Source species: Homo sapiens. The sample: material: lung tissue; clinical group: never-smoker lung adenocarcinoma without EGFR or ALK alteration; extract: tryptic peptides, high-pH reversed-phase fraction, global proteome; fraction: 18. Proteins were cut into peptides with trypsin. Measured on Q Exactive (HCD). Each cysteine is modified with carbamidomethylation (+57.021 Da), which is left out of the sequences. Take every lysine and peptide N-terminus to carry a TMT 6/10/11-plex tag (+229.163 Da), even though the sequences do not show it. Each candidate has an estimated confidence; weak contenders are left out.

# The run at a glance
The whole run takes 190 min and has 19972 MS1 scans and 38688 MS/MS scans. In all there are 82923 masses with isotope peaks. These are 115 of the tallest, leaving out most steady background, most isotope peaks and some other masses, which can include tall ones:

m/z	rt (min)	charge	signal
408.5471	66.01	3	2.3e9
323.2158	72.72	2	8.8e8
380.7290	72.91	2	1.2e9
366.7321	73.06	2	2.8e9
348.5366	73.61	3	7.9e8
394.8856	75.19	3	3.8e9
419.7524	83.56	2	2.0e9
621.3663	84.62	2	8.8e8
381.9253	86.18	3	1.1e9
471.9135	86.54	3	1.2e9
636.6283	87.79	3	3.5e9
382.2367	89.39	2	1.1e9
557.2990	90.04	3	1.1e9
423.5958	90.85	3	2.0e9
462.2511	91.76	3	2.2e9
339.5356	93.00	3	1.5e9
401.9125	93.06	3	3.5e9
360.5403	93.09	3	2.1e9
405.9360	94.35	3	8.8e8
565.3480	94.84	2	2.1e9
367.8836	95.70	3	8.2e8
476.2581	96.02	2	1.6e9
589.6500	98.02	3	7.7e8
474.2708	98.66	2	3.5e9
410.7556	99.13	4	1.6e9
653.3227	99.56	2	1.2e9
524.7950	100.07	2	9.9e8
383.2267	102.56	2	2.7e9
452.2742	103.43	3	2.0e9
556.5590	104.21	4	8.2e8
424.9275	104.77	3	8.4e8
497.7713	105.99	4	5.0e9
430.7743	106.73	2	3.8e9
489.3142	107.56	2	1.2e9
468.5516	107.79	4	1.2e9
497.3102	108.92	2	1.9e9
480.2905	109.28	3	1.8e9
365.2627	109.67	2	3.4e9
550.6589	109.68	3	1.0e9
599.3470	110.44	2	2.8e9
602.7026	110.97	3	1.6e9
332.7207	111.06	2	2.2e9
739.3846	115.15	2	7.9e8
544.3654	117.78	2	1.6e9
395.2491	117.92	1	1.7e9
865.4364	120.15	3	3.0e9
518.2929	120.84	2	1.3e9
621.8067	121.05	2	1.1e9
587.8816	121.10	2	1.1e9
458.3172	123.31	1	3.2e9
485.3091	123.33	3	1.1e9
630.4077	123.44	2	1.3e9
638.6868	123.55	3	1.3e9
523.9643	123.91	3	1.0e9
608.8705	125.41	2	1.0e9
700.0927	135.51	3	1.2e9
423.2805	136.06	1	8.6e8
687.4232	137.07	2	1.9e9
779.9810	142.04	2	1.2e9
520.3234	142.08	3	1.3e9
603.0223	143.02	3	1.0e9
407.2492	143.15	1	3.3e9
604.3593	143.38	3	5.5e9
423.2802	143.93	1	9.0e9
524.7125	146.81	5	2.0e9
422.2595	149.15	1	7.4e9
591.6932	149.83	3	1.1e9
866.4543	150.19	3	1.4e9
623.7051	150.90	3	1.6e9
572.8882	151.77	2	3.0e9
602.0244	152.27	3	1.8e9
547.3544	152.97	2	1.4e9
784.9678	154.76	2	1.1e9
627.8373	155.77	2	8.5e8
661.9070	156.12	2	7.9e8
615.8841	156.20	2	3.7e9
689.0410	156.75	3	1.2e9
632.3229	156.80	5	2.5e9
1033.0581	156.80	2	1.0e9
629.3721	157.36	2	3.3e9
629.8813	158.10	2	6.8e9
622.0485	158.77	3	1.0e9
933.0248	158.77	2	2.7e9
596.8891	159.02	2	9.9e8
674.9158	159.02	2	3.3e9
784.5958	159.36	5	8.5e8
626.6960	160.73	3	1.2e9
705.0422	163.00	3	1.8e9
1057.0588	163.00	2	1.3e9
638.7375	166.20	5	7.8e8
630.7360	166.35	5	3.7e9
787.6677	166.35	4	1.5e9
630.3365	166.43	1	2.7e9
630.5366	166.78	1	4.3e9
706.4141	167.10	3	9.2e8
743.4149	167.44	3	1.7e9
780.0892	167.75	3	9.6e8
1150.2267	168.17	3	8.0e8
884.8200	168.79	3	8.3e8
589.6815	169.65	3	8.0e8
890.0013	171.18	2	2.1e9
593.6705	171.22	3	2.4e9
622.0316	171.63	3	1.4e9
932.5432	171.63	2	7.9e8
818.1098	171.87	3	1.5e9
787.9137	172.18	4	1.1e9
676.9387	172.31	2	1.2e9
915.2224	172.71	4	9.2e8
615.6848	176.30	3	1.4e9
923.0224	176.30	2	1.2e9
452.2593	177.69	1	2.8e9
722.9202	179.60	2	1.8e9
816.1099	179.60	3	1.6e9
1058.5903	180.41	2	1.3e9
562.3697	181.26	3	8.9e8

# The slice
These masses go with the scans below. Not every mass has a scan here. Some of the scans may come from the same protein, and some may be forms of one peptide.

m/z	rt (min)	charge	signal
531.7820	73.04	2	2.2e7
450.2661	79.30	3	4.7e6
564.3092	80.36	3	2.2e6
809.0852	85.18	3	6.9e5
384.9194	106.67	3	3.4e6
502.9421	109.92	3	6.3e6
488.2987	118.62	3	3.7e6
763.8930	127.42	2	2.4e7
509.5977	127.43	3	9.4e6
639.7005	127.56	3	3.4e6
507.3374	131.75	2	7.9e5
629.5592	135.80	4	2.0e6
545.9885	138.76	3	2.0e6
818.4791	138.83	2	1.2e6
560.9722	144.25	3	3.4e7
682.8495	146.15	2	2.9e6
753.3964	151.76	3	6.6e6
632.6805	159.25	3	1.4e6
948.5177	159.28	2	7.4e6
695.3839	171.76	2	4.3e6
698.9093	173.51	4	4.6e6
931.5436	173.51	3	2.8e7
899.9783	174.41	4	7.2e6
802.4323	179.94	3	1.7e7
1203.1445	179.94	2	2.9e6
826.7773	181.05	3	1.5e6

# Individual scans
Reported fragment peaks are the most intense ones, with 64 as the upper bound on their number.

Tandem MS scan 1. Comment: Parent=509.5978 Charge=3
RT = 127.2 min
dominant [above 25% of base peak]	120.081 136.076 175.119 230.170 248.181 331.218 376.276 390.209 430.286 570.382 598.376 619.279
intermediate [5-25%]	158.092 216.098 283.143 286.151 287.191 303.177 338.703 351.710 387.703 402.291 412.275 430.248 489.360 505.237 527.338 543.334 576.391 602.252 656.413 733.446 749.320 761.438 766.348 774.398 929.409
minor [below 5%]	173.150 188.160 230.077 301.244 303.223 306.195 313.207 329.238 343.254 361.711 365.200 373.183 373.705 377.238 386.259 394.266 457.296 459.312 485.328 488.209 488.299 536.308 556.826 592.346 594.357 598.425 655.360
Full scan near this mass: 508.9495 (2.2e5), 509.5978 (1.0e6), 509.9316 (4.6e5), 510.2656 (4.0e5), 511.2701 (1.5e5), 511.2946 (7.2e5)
Identified fragments:
ion	m/z
y1+	175.119
y2+	303.177
y3+	390.209
y4+	505.237
y5+	619.279
y6+	766.348
y7+	929.409
b1+	331.218
b2+	430.286
b3+	527.338
b4+	598.376
b5+	761.438
y1-NH3+	158.092
y2-NH3+	286.151
y3-NH3+	373.183
y4-NH3+	488.209
y5-NH3+	602.252
y6-NH3+	749.320
b2-H2O+	412.275
a1+	303.223
a2+	402.291
a4+	570.382
a5+	733.446
int(SQ)	216.098
int(ND)	230.077
Imm-F	120.081
Imm-Y	136.076
cleaved tag	230.170
Top hit: TVPAYFNDSQR - almost certain

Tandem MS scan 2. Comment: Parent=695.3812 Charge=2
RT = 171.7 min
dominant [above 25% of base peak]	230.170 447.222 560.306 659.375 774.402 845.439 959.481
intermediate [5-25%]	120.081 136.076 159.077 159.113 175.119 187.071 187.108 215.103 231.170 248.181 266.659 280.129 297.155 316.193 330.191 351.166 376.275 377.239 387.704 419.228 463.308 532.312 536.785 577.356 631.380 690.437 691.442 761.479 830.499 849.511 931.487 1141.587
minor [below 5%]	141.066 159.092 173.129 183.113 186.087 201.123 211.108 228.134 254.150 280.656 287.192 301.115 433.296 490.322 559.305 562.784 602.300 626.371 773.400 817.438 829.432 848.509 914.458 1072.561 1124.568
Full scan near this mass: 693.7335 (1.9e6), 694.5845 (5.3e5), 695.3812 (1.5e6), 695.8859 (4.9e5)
Identified fragments:
ion	m/z
y2+	231.170
b1+	287.192
b2+	447.222
b3+	560.306
b4+	659.375
b5+	774.402
b6+	845.439
b7+	959.481
b8+	1072.561
b9-H2O+	1141.587
a2+	419.228
a3+	532.312
a4+	631.380
a7+	931.487
int(DA-CO)	159.077
int(SV-CO)	159.113
int(LS-CO)	173.129
int(LS-H2O)	183.113
int(AN)	186.087
int(DA)	187.071
int(SV)	187.108
int(LS)	201.123
int(VD)	215.103
int(NL)	228.134
int(DAN)	301.115
cleaved tag	230.170
Top hit: GCIVDANLSVL - almost certain

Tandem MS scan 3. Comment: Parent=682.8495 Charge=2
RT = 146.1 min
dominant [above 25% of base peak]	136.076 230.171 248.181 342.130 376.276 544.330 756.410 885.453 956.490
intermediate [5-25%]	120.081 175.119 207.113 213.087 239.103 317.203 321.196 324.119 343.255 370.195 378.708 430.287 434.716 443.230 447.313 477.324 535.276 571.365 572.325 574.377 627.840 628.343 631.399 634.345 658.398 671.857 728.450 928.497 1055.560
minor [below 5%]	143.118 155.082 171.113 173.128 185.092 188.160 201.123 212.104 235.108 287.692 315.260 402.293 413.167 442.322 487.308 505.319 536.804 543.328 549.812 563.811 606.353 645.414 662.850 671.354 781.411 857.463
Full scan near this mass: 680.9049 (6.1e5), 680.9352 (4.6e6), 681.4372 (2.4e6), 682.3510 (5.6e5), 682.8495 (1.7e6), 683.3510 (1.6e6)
Identified fragments:
ion	m/z
y2+	239.103
b1+	317.203
b2+	430.287
b3+	544.330
b5+	756.410
b6+	885.453
b7+	956.490
b8+	1055.560
a2+	402.293
a6+	857.463
a7+	928.497
int(PDE-H2O)	324.119
int(PDE)	342.130
int(PDEA)	413.167
Imm-Y	136.076
cleaved tag	230.171
Top hit: SINPDEAVAYG - almost certain

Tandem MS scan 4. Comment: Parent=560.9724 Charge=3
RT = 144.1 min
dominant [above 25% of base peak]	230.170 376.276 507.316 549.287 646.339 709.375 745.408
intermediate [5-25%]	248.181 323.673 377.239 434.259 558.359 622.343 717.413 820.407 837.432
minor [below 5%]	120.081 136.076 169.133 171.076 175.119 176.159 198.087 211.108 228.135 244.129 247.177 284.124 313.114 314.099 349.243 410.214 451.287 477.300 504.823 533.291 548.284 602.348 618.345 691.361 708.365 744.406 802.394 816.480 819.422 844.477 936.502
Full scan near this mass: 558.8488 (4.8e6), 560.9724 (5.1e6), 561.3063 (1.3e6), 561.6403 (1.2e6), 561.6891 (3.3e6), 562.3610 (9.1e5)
Identified fragments:
ion	m/z
y1+	376.276
y2+	507.316
y3+	622.343
y4+	709.375
y5+	837.432
y6+	936.502
b1+	377.239
b2+	434.259
b3+	549.287
b4+	646.339
b5+	745.408
b6+	844.477
y4-H2O+	691.361
y5-H2O+	819.422
y5-NH3+	820.407
y5-H2O++	410.214
a1+	349.243
a4+	618.345
a5+	717.413
a6+	816.480
int(VQ)	228.135
Imm-F	120.081
cleaved tag	230.170
Top hit: FGDPVVQSDMK - almost certain

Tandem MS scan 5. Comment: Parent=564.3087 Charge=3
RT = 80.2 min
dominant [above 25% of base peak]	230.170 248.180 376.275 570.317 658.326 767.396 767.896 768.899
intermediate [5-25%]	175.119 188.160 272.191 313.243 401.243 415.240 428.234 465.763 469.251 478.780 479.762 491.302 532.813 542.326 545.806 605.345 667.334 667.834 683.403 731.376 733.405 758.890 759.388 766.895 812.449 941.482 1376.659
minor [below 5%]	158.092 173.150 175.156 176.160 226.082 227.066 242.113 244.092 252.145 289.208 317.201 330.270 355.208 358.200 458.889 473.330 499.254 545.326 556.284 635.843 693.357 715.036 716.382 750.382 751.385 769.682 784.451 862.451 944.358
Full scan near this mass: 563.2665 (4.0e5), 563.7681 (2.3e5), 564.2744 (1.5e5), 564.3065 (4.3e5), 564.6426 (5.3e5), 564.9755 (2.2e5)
Identified fragments:
ion	m/z
y1+	376.275
y2+	491.302
y3+	605.345
y4+	733.405
y5+	862.451
b1+	317.201
b5++	415.240
b6++	479.762
b9++	658.326
y4-NH3+	716.382
y4-H2O++	358.200
b3-NH3+	570.317
b4-NH3+	683.403
b5-NH3+	812.449
b6-NH3+	941.482
a1+	289.208
cleaved tag	230.170
Top hit: SNRIEEQNDK - almost certain

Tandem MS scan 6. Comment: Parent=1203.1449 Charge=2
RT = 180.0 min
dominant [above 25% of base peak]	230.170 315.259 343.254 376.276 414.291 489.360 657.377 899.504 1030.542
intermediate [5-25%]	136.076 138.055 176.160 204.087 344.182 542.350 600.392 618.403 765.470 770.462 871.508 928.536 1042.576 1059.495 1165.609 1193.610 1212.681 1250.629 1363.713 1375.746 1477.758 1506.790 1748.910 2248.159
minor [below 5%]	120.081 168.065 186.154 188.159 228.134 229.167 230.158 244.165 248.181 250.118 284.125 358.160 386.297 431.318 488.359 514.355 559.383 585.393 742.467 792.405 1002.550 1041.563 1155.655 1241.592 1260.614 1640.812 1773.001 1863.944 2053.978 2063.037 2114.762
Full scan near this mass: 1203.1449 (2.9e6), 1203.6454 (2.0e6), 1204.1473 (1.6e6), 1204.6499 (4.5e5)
Identified fragments:
ion	m/z
y1+	376.276
y2+	489.360
y3+	618.403
y4+	765.470
y5+	928.536
y6+	1042.576
y7+	1155.655
y8+	1212.681
y9+	1375.746
y10+	1506.790
y12+	1748.910
y13+	1863.944
y15+	2063.037
b1+	343.254
b2+	414.291
b3+	542.350
b4+	657.377
b5+	770.462
b6+	899.504
b7+	1030.542
b8+	1193.610
b9+	1250.629
b10+	1363.713
b11+	1477.758
b12+	1640.812
y3-H2O+	600.392
a1+	315.259
a2+	386.297
a3+	514.355
a5+	742.467
a6+	871.508
a7+	1002.550
a8+	1165.609
int(IN)	228.134
int(DLE)	358.160
Imm-F	120.081
Imm-Y	136.076
cleaved tag	230.170
Top hit: IAQDLEMYGINYFEIK - almost certain

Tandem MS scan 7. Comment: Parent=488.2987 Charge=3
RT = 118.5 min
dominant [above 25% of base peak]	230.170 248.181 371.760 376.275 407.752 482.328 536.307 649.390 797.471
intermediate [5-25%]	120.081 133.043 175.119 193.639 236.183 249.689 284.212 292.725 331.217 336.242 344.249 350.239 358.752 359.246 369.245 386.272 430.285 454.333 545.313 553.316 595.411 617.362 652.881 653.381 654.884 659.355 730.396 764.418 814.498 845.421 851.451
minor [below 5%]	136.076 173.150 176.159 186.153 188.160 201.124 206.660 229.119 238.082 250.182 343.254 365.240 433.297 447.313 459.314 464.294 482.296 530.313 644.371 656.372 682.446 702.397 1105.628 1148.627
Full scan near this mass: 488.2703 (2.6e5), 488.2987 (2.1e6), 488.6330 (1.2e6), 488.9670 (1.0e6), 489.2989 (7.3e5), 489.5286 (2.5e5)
Identified fragments:
ion	m/z
y1+	376.275
y2+	536.307
y3+	649.390
y4+	764.418
y5+	851.451
b1+	386.272
b1++	193.639
b2++	250.182
b4++	350.239
b5+	814.498
b5++	407.752
b6++	464.294
y1-NH3+	359.246
b2-NH3+	482.328
b3-NH3+	595.411
b4-NH3+	682.446
b5-NH3+	797.471
parent-H2O+++	482.296
int(IS)	201.124
int(DL)	229.119
Imm-C(cam)	133.043
cleaved tag	230.170
Top hit: RIISDLCK - almost certain

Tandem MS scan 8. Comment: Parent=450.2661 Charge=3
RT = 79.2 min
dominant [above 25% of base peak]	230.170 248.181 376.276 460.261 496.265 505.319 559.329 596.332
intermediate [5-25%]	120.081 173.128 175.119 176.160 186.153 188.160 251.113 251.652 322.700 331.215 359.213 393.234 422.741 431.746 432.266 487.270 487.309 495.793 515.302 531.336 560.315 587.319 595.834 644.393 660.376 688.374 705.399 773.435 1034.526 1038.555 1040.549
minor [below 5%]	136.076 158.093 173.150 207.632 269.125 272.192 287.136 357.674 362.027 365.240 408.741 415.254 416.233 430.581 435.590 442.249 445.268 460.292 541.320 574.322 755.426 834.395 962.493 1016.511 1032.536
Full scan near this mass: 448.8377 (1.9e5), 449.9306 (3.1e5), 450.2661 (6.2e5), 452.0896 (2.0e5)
Identified fragments:
ion	m/z
y1+	376.276
y2+	505.319
y3++	331.215
y5++	445.268
y6++	495.793
b1+	359.213
b2+	460.261
b3+	559.329
b4+	688.374
b5++	422.741
y2-H2O+	487.309
y3-NH3+	644.393
y3-NH3++	322.700
y4-NH3+	773.435
b2-H2O+	442.249
b3-H2O+	541.320
a2+	432.266
a3+	531.336
a4+	660.376
cleaved tag	230.170
Top hit: ETVEREK - almost certain

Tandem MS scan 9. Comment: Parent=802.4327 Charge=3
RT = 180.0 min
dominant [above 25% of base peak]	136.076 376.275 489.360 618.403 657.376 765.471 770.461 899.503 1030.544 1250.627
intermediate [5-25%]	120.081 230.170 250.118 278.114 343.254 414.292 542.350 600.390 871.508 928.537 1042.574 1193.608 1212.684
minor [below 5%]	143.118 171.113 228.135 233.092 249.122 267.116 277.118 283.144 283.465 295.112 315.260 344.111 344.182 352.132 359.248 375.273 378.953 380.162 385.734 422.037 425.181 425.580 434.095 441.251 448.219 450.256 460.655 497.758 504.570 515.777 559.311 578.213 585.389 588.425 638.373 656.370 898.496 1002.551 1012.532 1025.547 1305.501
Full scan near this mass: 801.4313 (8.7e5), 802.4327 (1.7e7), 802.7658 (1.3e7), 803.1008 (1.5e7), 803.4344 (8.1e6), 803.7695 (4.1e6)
Same neutral mass as scan 6, at another charge and at about the same time. Shared peaks include scan 6's b9+, y1+, y2+, y3+, y4+, y5+, y6+ and y8+.
Identified fragments:
ion	m/z
y1+	376.275
y2+	489.360
y3+	618.403
y4+	765.471
y5+	928.537
y6+	1042.574
y8+	1212.684
b1+	343.254
b2+	414.292
b3+	542.350
b4+	657.376
b5+	770.461
b6+	899.503
b7+	1030.544
b8+	1193.608
b9+	1250.627
y1-NH3+	359.248
y3-H2O+	600.390
y6-NH3+	1025.547
b7-H2O+	1012.532
a1+	315.260
a6+	871.508
a7+	1002.551
int(GI-CO)	143.118
int(GI)	171.113
int(IN)	228.135
int(FE-CO)	249.122
int(NY-CO)	250.118
int(MY-CO)	267.116
int(FE)	277.118
int(NY)	278.114
int(MY)	295.112
int(MYG)	352.132
int(NYF)	425.181
int(YGIN)	448.219
Imm-F	120.081
Imm-Y	136.076
cleaved tag	230.170
Top hit: IAQDLEMYGINYFEIK - almost certain

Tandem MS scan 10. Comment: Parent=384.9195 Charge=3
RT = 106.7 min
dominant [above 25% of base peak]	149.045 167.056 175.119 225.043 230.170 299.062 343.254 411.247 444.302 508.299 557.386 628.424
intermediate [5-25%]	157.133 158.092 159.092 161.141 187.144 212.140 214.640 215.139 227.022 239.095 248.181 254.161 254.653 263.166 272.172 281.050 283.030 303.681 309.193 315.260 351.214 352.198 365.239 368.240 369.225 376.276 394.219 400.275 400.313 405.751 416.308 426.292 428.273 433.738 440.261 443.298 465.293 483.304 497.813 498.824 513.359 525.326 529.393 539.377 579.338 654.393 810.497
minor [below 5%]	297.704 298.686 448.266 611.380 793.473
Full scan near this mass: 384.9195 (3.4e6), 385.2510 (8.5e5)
Identified fragments:
ion	m/z
y1+	175.119
y3+	428.273
y3++	214.640
y4+	525.326
y4++	263.166
y5++	298.686
y7+	810.497
y7++	405.751
b1+	343.254
b2+	444.302
b3+	557.386
b4+	628.424
y1-NH3+	158.092
y3-NH3+	411.247
y4-NH3+	508.299
y4-NH3++	254.653
y5-NH3+	579.338
y7-NH3+	793.473
b2-H2O+	426.292
b3-H2O+	539.377
a1+	315.260
a2+	416.308
a3+	529.393
int(TL-CO)	187.144
int(TL)	215.139
int(PR)	254.161
int(PPR)	351.214
cleaved tag	230.170
Top hit: ITLAPPRR - almost certain

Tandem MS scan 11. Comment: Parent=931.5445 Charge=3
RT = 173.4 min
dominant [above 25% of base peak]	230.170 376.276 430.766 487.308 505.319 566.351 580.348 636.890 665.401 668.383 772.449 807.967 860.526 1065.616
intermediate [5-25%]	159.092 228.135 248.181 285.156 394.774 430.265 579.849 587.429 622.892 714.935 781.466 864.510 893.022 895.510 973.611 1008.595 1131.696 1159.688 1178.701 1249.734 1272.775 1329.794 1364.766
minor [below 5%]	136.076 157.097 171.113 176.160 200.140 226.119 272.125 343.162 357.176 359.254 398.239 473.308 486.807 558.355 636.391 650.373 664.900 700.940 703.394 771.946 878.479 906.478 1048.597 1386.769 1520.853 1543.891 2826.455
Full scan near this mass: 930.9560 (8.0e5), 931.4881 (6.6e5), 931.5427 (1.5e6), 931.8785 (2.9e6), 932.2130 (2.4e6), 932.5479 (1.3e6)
Identified fragments:
ion	m/z
y1+	376.276
y2+	505.319
y3+	668.383
y4+	781.466
y5+	895.510
y6+	1008.595
y7+	1065.616
y8+	1178.701
y9+	1249.734
y10+	1364.766
y12+	1520.853
b1+	587.429
b4+	860.526
b4++	430.766
b5+	973.611
b5++	487.308
b6+	1159.688
b6++	580.348
b7+	1272.775
b7++	636.890
b8+	1329.794
b8++	665.401
b9++	714.935
b10+	1543.891
b10++	772.449
b11++	807.967
b12++	864.510
b13++	893.022
y1-NH3+	359.254
y3-H2O+	650.373
y5-NH3+	878.479
y7-NH3+	1048.597
a6+	1131.696
int(GV)	157.097
int(LG)	171.113
int(LN-CO)	200.140
int(LN)	228.135
int(GVD)	272.125
int(GLN)	285.156
int(GVDA)	343.162
int(DALG)	357.176
int(LGLN)	398.239
Imm-Y	136.076
Imm-W	159.092
cleaved tag	230.170
Top hit: KGTDLWLGVDALGLNIYEK - almost certain

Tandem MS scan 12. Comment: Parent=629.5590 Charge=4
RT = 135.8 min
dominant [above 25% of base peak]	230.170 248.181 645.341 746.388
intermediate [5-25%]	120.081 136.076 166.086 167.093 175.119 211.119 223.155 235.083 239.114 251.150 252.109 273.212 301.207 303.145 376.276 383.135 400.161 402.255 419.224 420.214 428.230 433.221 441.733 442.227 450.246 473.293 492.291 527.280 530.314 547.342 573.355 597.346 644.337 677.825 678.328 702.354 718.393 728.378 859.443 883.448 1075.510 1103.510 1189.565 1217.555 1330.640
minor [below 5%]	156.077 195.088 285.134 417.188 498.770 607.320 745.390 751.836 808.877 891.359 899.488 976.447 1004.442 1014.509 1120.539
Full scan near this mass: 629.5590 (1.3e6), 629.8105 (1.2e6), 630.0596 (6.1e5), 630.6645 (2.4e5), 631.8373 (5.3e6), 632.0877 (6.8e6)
Identified fragments:
ion	m/z
y1+	166.086
y2+	303.145
y3+	417.188
y7+	899.488
y7++	450.246
y8+	1014.509
b1+	301.207
b2+	402.255
b3+	473.293
b4+	530.314
b5+	645.341
b6+	746.388
b7+	883.448
b7++	442.227
b8++	498.770
b9++	527.280
b12++	677.825
b14++	808.877
y2-H2O+	285.134
y3-NH3+	400.161
y7-NH3++	441.733
y13-NH3++	751.836
b6-H2O+	728.378
b7-H2O++	433.221
a1+	273.212
a6+	718.393
int(TH-CO)	211.119
int(HL-CO)	223.155
int(TH)	239.114
int(HL)	251.150
int(NH)	252.109
Imm-F	120.081
cleaved tag	230.170
b12++ isotope	678.328
Top hit: ATAGDTHLGGEDFDNRLVNHF - almost certain

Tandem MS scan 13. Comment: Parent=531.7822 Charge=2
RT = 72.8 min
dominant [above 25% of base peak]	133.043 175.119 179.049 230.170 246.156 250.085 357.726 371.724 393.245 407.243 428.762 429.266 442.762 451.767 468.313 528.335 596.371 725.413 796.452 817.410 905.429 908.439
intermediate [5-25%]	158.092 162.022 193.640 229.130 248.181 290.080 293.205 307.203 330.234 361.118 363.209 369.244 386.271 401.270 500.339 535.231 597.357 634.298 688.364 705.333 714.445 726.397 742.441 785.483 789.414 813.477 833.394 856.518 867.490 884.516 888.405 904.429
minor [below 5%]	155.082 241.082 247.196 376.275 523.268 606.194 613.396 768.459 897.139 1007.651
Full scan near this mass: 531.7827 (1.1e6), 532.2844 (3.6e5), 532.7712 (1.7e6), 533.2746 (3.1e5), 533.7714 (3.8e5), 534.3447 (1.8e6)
Identified fragments:
ion	m/z
y1+	175.119
y2+	246.156
y4+	535.231
y5+	634.298
y6+	705.333
b2+	429.266
b3+	528.335
b4+	688.364
b5+	817.410
y1-NH3+	158.092
y2-NH3+	229.130
a1+	330.234
a2+	401.270
a3+	500.339
a5+	789.414
parent-NH3++	523.268
int(CEA)	361.118
Imm-C(cam)	133.043
cleaved tag	230.170
Top hit: QAVCEAR - almost certain

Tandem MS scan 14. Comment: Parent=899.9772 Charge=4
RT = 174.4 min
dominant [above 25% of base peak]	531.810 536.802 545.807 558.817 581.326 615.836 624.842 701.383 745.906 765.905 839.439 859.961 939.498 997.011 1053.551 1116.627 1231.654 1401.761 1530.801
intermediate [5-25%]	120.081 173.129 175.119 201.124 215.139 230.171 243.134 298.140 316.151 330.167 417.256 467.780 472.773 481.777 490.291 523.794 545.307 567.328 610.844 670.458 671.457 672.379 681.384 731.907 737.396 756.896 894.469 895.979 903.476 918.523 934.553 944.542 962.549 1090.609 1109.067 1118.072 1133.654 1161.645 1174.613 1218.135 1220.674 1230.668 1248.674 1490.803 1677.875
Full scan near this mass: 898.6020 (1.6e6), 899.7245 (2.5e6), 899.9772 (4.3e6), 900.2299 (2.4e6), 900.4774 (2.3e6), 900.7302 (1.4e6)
Identified fragments:
ion	m/z
y1+	175.119
b7+	962.549
b7++	481.777
b8+	1090.609
b8++	545.807
b9+	1161.645
b9++	581.326
b10+	1248.674
b10++	624.842
b11++	681.384
b12+	1490.803
b12++	745.906
b14++	859.961
b15++	903.476
b7-H2O+	944.542
b7-H2O++	472.773
b8-H2O++	536.802
b10-H2O+	1230.668
b10-NH3+	1231.654
b10-H2O++	615.836
b11-H2O++	672.379
b12-NH3++	737.396
b15-H2O++	894.469
b19-NH3++	1118.072
b20-NH3++	1174.613
a7+	934.553
a9+	1133.654
a10+	1220.674
int(LS-CO)	173.129
int(LS)	201.124
int(TL)	215.139
int(LE)	243.134
int(IDS-H2O)	298.140
int(IDS)	316.151
int(SLE)	330.167
Imm-F	120.081
cleaved tag	230.171
Top hit: RTLSSSTQASLEIDSLFEGIDFYTSITRAR isolated at M+3 - highly likely

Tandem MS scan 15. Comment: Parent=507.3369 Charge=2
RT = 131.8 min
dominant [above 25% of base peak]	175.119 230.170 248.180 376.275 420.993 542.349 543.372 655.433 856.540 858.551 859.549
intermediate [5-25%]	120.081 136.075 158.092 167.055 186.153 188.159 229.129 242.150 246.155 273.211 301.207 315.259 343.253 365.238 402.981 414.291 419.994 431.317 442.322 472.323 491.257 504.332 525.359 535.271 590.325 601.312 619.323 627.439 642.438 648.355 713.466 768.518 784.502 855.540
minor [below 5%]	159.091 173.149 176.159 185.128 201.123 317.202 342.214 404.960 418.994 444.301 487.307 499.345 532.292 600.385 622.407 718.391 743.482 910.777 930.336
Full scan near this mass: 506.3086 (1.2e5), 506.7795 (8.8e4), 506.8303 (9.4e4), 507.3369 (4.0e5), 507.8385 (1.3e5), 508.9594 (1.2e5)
Identified fragments:
ion	m/z
y1+	175.119
y2+	246.155
y4+	472.323
y5+	600.385
y6+	713.466
b1+	301.207
b2+	414.291
b3+	542.349
b4+	655.433
b5+	768.518
y1-NH3+	158.092
y2-NH3+	229.129
y3-NH3+	342.214
a1+	273.211
a4+	627.439
cleaved tag	230.170
Top hit: AIQLIAR - more likely than not; or ALQIIAR - less likely; or ALQLLAR - less likely
The sequence fits with Ile and with Leu.

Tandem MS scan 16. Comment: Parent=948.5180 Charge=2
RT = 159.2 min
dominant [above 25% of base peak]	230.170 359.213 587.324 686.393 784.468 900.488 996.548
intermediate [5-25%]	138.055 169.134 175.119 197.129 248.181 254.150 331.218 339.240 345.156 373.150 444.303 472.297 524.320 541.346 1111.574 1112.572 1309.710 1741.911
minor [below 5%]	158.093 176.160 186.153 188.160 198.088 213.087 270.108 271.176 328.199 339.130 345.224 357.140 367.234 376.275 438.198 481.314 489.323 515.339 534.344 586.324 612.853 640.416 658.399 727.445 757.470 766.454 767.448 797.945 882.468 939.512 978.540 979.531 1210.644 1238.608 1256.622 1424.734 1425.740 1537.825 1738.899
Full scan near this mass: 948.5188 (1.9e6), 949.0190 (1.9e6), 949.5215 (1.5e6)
Identified fragments:
ion	m/z
y1+	175.119
y3+	345.224
y5+	541.346
y6+	640.416
y7+	727.445
y8+	784.468
y10+	996.548
y11+	1111.574
y12+	1210.644
y13+	1309.710
y14+	1424.734
y15+	1537.825
b1+	359.213
b2+	472.297
b3+	587.324
b4+	686.393
b6+	900.488
b8+	1112.572
b10+	1256.622
y1-NH3+	158.093
y2-NH3+	271.176
y3-NH3+	328.199
y5-NH3+	524.320
y8-H2O+	766.454
y10-H2O+	978.540
b5-H2O+	767.448
b7-H2O+	979.531
b10-H2O+	1238.608
a1+	331.218
a2+	444.303
a4+	658.399
parent-H2O++	939.512
int(VP-CO)	169.134
int(VP)	197.129
int(DP)	213.087
int(PVG)	254.150
int(PDG)	270.108
int(PDGS)	357.140
int(PVGL)	367.234
cleaved tag	230.170
y14+ isotope	1425.740
Top hit: ELDVVDPDGSVPVGLR - almost certain

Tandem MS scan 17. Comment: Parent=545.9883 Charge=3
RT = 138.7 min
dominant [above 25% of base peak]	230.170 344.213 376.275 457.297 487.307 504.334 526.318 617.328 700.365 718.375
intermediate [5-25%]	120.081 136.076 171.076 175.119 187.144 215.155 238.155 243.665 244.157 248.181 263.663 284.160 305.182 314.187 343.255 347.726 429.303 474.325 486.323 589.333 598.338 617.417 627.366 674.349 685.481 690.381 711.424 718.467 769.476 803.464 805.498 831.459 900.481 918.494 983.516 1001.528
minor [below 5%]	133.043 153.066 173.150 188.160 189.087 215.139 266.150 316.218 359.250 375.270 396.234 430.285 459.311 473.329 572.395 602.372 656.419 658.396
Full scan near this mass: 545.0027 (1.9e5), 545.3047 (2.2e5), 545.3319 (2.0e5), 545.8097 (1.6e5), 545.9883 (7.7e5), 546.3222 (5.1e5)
Identified fragments:
ion	m/z
y1+	376.275
y2+	504.334
y3+	617.417
y4+	718.467
y5+	805.498
b1+	344.213
b2+	457.297
b3+	617.328
b4+	718.375
b5+	831.459
b6+	918.494
y1-NH3+	359.250
y2-H2O+	486.323
y2-NH3+	487.307
y2-NH3++	244.157
b4-H2O+	700.365
b6-H2O+	900.481
b7-H2O+	1001.528
a1+	316.218
a2+	429.303
a3+	589.333
a4+	690.381
a5+	803.464
int(ST-H2O)	171.076
int(TL-CO)	187.144
int(ST)	189.087
int(TL)	215.139
Imm-C(cam)	133.043
cleaved tag	230.170
Top hit: NICTLSTIQK - almost certain

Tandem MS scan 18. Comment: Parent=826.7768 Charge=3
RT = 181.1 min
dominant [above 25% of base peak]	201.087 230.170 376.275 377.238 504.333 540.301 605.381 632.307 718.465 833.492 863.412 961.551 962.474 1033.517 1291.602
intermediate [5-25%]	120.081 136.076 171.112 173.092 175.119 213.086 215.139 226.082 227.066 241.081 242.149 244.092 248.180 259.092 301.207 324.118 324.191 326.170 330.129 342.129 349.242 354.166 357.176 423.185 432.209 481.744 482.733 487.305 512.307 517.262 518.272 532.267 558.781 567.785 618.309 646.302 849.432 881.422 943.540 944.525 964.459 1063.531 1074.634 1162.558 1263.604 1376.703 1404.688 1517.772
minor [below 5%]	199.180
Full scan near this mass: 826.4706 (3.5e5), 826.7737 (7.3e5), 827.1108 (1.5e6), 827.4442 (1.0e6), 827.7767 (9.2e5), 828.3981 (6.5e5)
Identified fragments:
ion	m/z
y1+	376.275
y2+	504.333
y3+	605.381
y4+	718.465
y5+	833.492
y6+	961.551
y7+	1074.634
b1+	377.238
b2+	540.301
b5+	863.412
b6+	962.474
b7+	1033.517
b8+	1162.558
b9+	1291.602
b10+	1404.688
b11+	1517.772
y2-NH3+	487.305
y6-H2O+	943.540
y6-NH3+	944.525
a1+	349.242
a2+	512.307
a9+	1263.604
int(VA)	171.112
int(AE-CO)	173.092
int(AE)	201.087
int(IT)	215.139
int(ED[Dehydrated])	227.066
int(EE-H2O)	241.081
int(IQ)	242.149
int(QD)	244.092
int(EE)	259.092
int(PED[Dehydrated])	324.118
int(AEE)	330.129
int(IQD)	357.176
int(PED[Dehydrated]V)	423.185
Imm-F	120.081
Imm-Y	136.076
cleaved tag	230.170
Top hit: FYPED[Dehydrated]VAEELIQDITQK - about even; or FYPE[Dehydrated]DVAEELIQDITQK - less likely
These differ only in where the modification sits.

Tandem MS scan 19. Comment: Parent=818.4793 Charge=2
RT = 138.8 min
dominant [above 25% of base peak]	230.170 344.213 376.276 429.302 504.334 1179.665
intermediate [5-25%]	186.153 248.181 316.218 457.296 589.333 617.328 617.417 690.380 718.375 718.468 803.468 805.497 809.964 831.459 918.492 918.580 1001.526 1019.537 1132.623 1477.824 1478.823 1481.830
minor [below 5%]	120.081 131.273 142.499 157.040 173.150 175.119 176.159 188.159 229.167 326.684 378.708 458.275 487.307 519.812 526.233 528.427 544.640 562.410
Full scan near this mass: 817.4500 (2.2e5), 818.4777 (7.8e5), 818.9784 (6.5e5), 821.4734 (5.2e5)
Same neutral mass as scan 17, at another charge and at about the same time. Shared peaks include scan 17's b4+, b5+, b6+, y1+, y2+, y3+, y4+ and y5+.
Identified fragments:
ion	m/z
y1+	376.276
y2+	504.334
y3+	617.417
y4+	718.468
y5+	805.497
y6+	918.580
y8+	1179.665
b1+	344.213
b2+	457.296
b3+	617.328
b4+	718.375
b5+	831.459
b6+	918.492
b7+	1019.537
b8+	1132.623
y2-NH3+	487.307
b7-H2O+	1001.526
a1+	316.218
a2+	429.302
a3+	589.333
a4+	690.380
a5+	803.468
parent-NH3++	809.964
cleaved tag	230.170
Top hit: NICTLSTIQK - almost certain

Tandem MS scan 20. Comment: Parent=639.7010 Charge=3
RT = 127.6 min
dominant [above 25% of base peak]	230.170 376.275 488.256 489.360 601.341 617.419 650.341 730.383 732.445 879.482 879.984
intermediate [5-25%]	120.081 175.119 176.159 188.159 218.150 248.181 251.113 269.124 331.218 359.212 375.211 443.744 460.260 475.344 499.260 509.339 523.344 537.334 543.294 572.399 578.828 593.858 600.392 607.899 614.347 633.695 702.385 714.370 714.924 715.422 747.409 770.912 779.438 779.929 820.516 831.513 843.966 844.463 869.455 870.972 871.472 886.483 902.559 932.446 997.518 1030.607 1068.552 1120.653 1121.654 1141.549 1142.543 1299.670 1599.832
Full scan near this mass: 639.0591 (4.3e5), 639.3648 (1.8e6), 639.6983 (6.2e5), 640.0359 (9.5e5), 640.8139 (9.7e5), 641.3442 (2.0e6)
Identified fragments:
ion	m/z
y1+	376.275
y2+	489.360
y3+	617.419
y4+	732.445
y5+	831.513
y6+	902.559
y7+	1030.607
y8++	593.858
y10++	714.924
y11++	779.438
b1+	359.212
b2+	488.256
b3+	601.341
b4+	730.383
b5+	886.483
b5++	443.744
b7++	543.294
b9+	1299.670
b9++	650.341
b10++	714.370
b11++	770.912
y3-NH3+	600.392
y4-NH3+	715.422
b5-NH3+	869.455
b6-NH3+	997.518
b6-NH3++	499.260
b7-NH3+	1068.552
a1+	331.218
a2+	460.260
a4+	702.385
parent-NH3+++	633.695
cleaved tag	230.170
Top hit: EELERQAVDQIK isolated at M+1 - almost certain

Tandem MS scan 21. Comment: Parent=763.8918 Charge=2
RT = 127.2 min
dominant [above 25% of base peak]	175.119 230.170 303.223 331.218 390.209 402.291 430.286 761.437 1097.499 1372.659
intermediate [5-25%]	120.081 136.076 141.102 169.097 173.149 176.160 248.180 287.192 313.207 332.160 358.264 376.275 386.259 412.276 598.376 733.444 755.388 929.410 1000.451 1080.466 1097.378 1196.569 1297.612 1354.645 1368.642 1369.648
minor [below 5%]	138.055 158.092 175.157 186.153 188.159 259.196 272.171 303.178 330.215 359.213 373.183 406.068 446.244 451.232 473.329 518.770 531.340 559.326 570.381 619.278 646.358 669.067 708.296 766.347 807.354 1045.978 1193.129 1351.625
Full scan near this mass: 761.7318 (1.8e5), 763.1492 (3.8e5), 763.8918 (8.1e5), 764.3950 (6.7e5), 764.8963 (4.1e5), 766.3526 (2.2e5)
The same neutral mass as scan 1, at another charge and at about the same time. The peaks in common include that scan's b4+, b5+, y1+, y2+, y3+, y5+, y6+ and y7+.
Identified fragments:
ion	m/z
y1+	175.119
y2+	303.178
y3+	390.209
y5+	619.278
y6+	766.347
y7+	929.410
y8+	1000.451
y9+	1097.499
y10+	1196.569
b1+	331.218
b2+	430.286
b4+	598.376
b5+	761.437
y1-NH3+	158.092
y3-NH3+	373.183
y9-NH3+	1080.466
b2-H2O+	412.276
a1+	303.223
a2+	402.291
a4+	570.381
a5+	733.444
int(PA-CO)	141.102
int(PA)	169.097
int(PAY)	332.160
int(PAYFND)	708.296
Imm-F	120.081
Imm-Y	136.076
cleaved tag	230.170
Top hit: TVPAYFNDSQR - almost certain

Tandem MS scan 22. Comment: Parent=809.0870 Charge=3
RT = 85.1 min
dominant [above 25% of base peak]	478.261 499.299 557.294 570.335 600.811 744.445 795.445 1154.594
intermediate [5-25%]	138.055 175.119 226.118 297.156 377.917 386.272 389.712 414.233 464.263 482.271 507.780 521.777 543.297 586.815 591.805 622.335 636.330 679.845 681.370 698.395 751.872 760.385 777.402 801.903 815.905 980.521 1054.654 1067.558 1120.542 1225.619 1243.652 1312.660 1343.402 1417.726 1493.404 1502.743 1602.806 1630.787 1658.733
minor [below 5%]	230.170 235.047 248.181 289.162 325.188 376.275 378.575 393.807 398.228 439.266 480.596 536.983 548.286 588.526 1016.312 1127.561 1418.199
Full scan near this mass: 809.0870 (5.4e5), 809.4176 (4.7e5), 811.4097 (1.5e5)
Identified fragments:
ion	m/z
y1+	175.119
y2+	289.162
y4+	499.299
y5+	570.335
y6+	698.395
y7+	795.445
y7++	398.228
y9+	980.521
y10+	1067.558
y11+	1154.594
y12+	1225.619
y13+	1312.660
b1+	386.272
b5++	414.233
b6++	478.261
b7++	521.777
b8++	557.294
b9++	600.811
b10++	636.330
b11++	679.845
b13+	1502.743
b13++	751.872
b14+	1630.787
b14++	815.905
y4-NH3+	482.271
y6-NH3+	681.370
y7-NH3++	389.712
b8-H2O++	548.286
b9-H2O++	591.805
a14+	1602.806
int(QP)	226.118
int(PQA)	297.156
int(PLN)	325.188
cleaved tag	230.170
Top hit: RPSQEQSASASSGQPQAPLNR - almost certain

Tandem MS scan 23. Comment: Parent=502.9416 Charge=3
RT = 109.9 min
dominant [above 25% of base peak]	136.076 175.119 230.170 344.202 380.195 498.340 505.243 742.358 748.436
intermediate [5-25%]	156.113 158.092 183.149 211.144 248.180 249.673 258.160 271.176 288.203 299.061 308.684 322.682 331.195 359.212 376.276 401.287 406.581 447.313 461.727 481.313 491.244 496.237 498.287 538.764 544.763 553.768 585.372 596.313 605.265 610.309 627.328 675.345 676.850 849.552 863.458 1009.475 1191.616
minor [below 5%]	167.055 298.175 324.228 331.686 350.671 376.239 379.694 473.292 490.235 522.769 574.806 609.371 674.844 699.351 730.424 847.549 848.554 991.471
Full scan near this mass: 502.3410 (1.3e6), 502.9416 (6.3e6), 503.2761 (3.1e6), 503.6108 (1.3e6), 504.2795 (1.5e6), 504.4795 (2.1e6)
Identified fragments:
ion	m/z
y1+	175.119
y2+	288.203
y3+	401.287
y4+	498.340
y4++	249.673
y5+	585.372
y6+	748.436
y7+	863.458
y9++	574.806
b1+	359.212
b2++	258.160
b3++	322.682
b4++	380.195
b5++	461.727
b6+	1009.475
b6++	505.243
b7++	553.768
b8++	610.309
y1-NH3+	158.092
y2-NH3+	271.176
y4-NH3+	481.313
y6-H2O+	730.424
b2-NH3+	498.287
b3-NH3+	627.328
b4-NH3+	742.358
b6-H2O+	991.471
b6-H2O++	496.237
b7-H2O++	544.763
int(PL-CO)	183.149
int(PL)	211.144
int(SPL)	298.175
int(PLI)	324.228
Imm-Y	136.076
cleaved tag	230.170
Top hit: EREDYSPLIR - almost certain

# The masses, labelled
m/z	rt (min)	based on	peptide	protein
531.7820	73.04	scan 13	QAVCEAR	FBLIM1
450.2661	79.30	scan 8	ETVEREK	EZR
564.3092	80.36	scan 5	SNRIEEQNDK	FKBP15
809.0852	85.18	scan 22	RPSQEQSASASSGQPQAPLNR	FKBP15
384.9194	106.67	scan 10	ITLAPPRR	FBLIM1
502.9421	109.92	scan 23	EREDYSPLIR	UBE3A
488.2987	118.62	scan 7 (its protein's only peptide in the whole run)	RIISDLCK	UBE2Q1 (rests on one peptide)
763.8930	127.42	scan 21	TVPAYFNDSQR	HSPA1A (or a close relative)
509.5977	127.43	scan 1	TVPAYFNDSQR	HSPA1A (or a close relative)
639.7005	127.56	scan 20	EELERQAVDQIK isolated at M+1	EZR
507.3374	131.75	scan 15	AIQLIAR (uncertain)	PGM1 (or a close relative), if the peptide is right
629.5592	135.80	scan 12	ATAGDTHLGGEDFDNRLVNHF	HSPA1A (or a close relative)
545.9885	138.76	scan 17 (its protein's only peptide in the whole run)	NICTLSTIQK	WIPI1 (rests on one peptide)
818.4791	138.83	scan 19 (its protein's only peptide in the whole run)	NICTLSTIQK	WIPI1 (rests on one peptide)
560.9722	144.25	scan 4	FGDPVVQSDMK	HSPA1A
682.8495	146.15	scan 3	SINPDEAVAYG	HSPA1A (or a close relative)
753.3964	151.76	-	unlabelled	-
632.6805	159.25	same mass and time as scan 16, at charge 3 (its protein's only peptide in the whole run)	ELDVVDPDGSVPVGLR	LMOD1 (rests on one peptide)
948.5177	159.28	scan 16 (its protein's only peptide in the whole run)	ELDVVDPDGSVPVGLR	LMOD1 (rests on one peptide)
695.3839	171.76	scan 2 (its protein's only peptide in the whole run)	GCIVDANLSVL	RPS6 (rests on one peptide)
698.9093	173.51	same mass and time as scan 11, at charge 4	KGTDLWLGVDALGLNIYEK	EZR
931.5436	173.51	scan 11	KGTDLWLGVDALGLNIYEK	EZR
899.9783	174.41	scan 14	RTLSSSTQASLEIDSLFEGIDFYTSITRAR isolated at M+3	HSPA1A
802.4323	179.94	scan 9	IAQDLEMYGINYFEIK	EZR
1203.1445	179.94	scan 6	IAQDLEMYGINYFEIK	EZR
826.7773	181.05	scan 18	FYPED[Dehydrated]VAEELIQDITQK (site uncertain)	EZR

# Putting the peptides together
- Scans 1, 3, 4, 12, 14 and 21: 5 peptides of Heat shock 70 kDa protein 1A (HSPA1A, P0DMV8). These scans cover residues 78-88, 145-155, 221-241, 272-301 and 362-372 of its 641 residues. 3 of the peptides could also come from a close relative.
- Scans 5 and 22: 2 peptides of FK506-binding protein 15 (FKBP15, Q5T1M5). These scans cover residues 585-594 and 954-974 of its 1219 residues.
- Scans 6, 8, 9, 11, 18 and 20: 5 peptides of Ezrin (EZR, P15311). These scans cover residues 84-100, 194-209, 212-230, 331-337 and 401-412 of its 586 residues.
- Scans 10 and 13: 2 peptides of Filamin-binding LIM protein 1 (FBLIM1, Q8WUP2). These scans cover residues 15-22 and 32-38 of its 373 residues.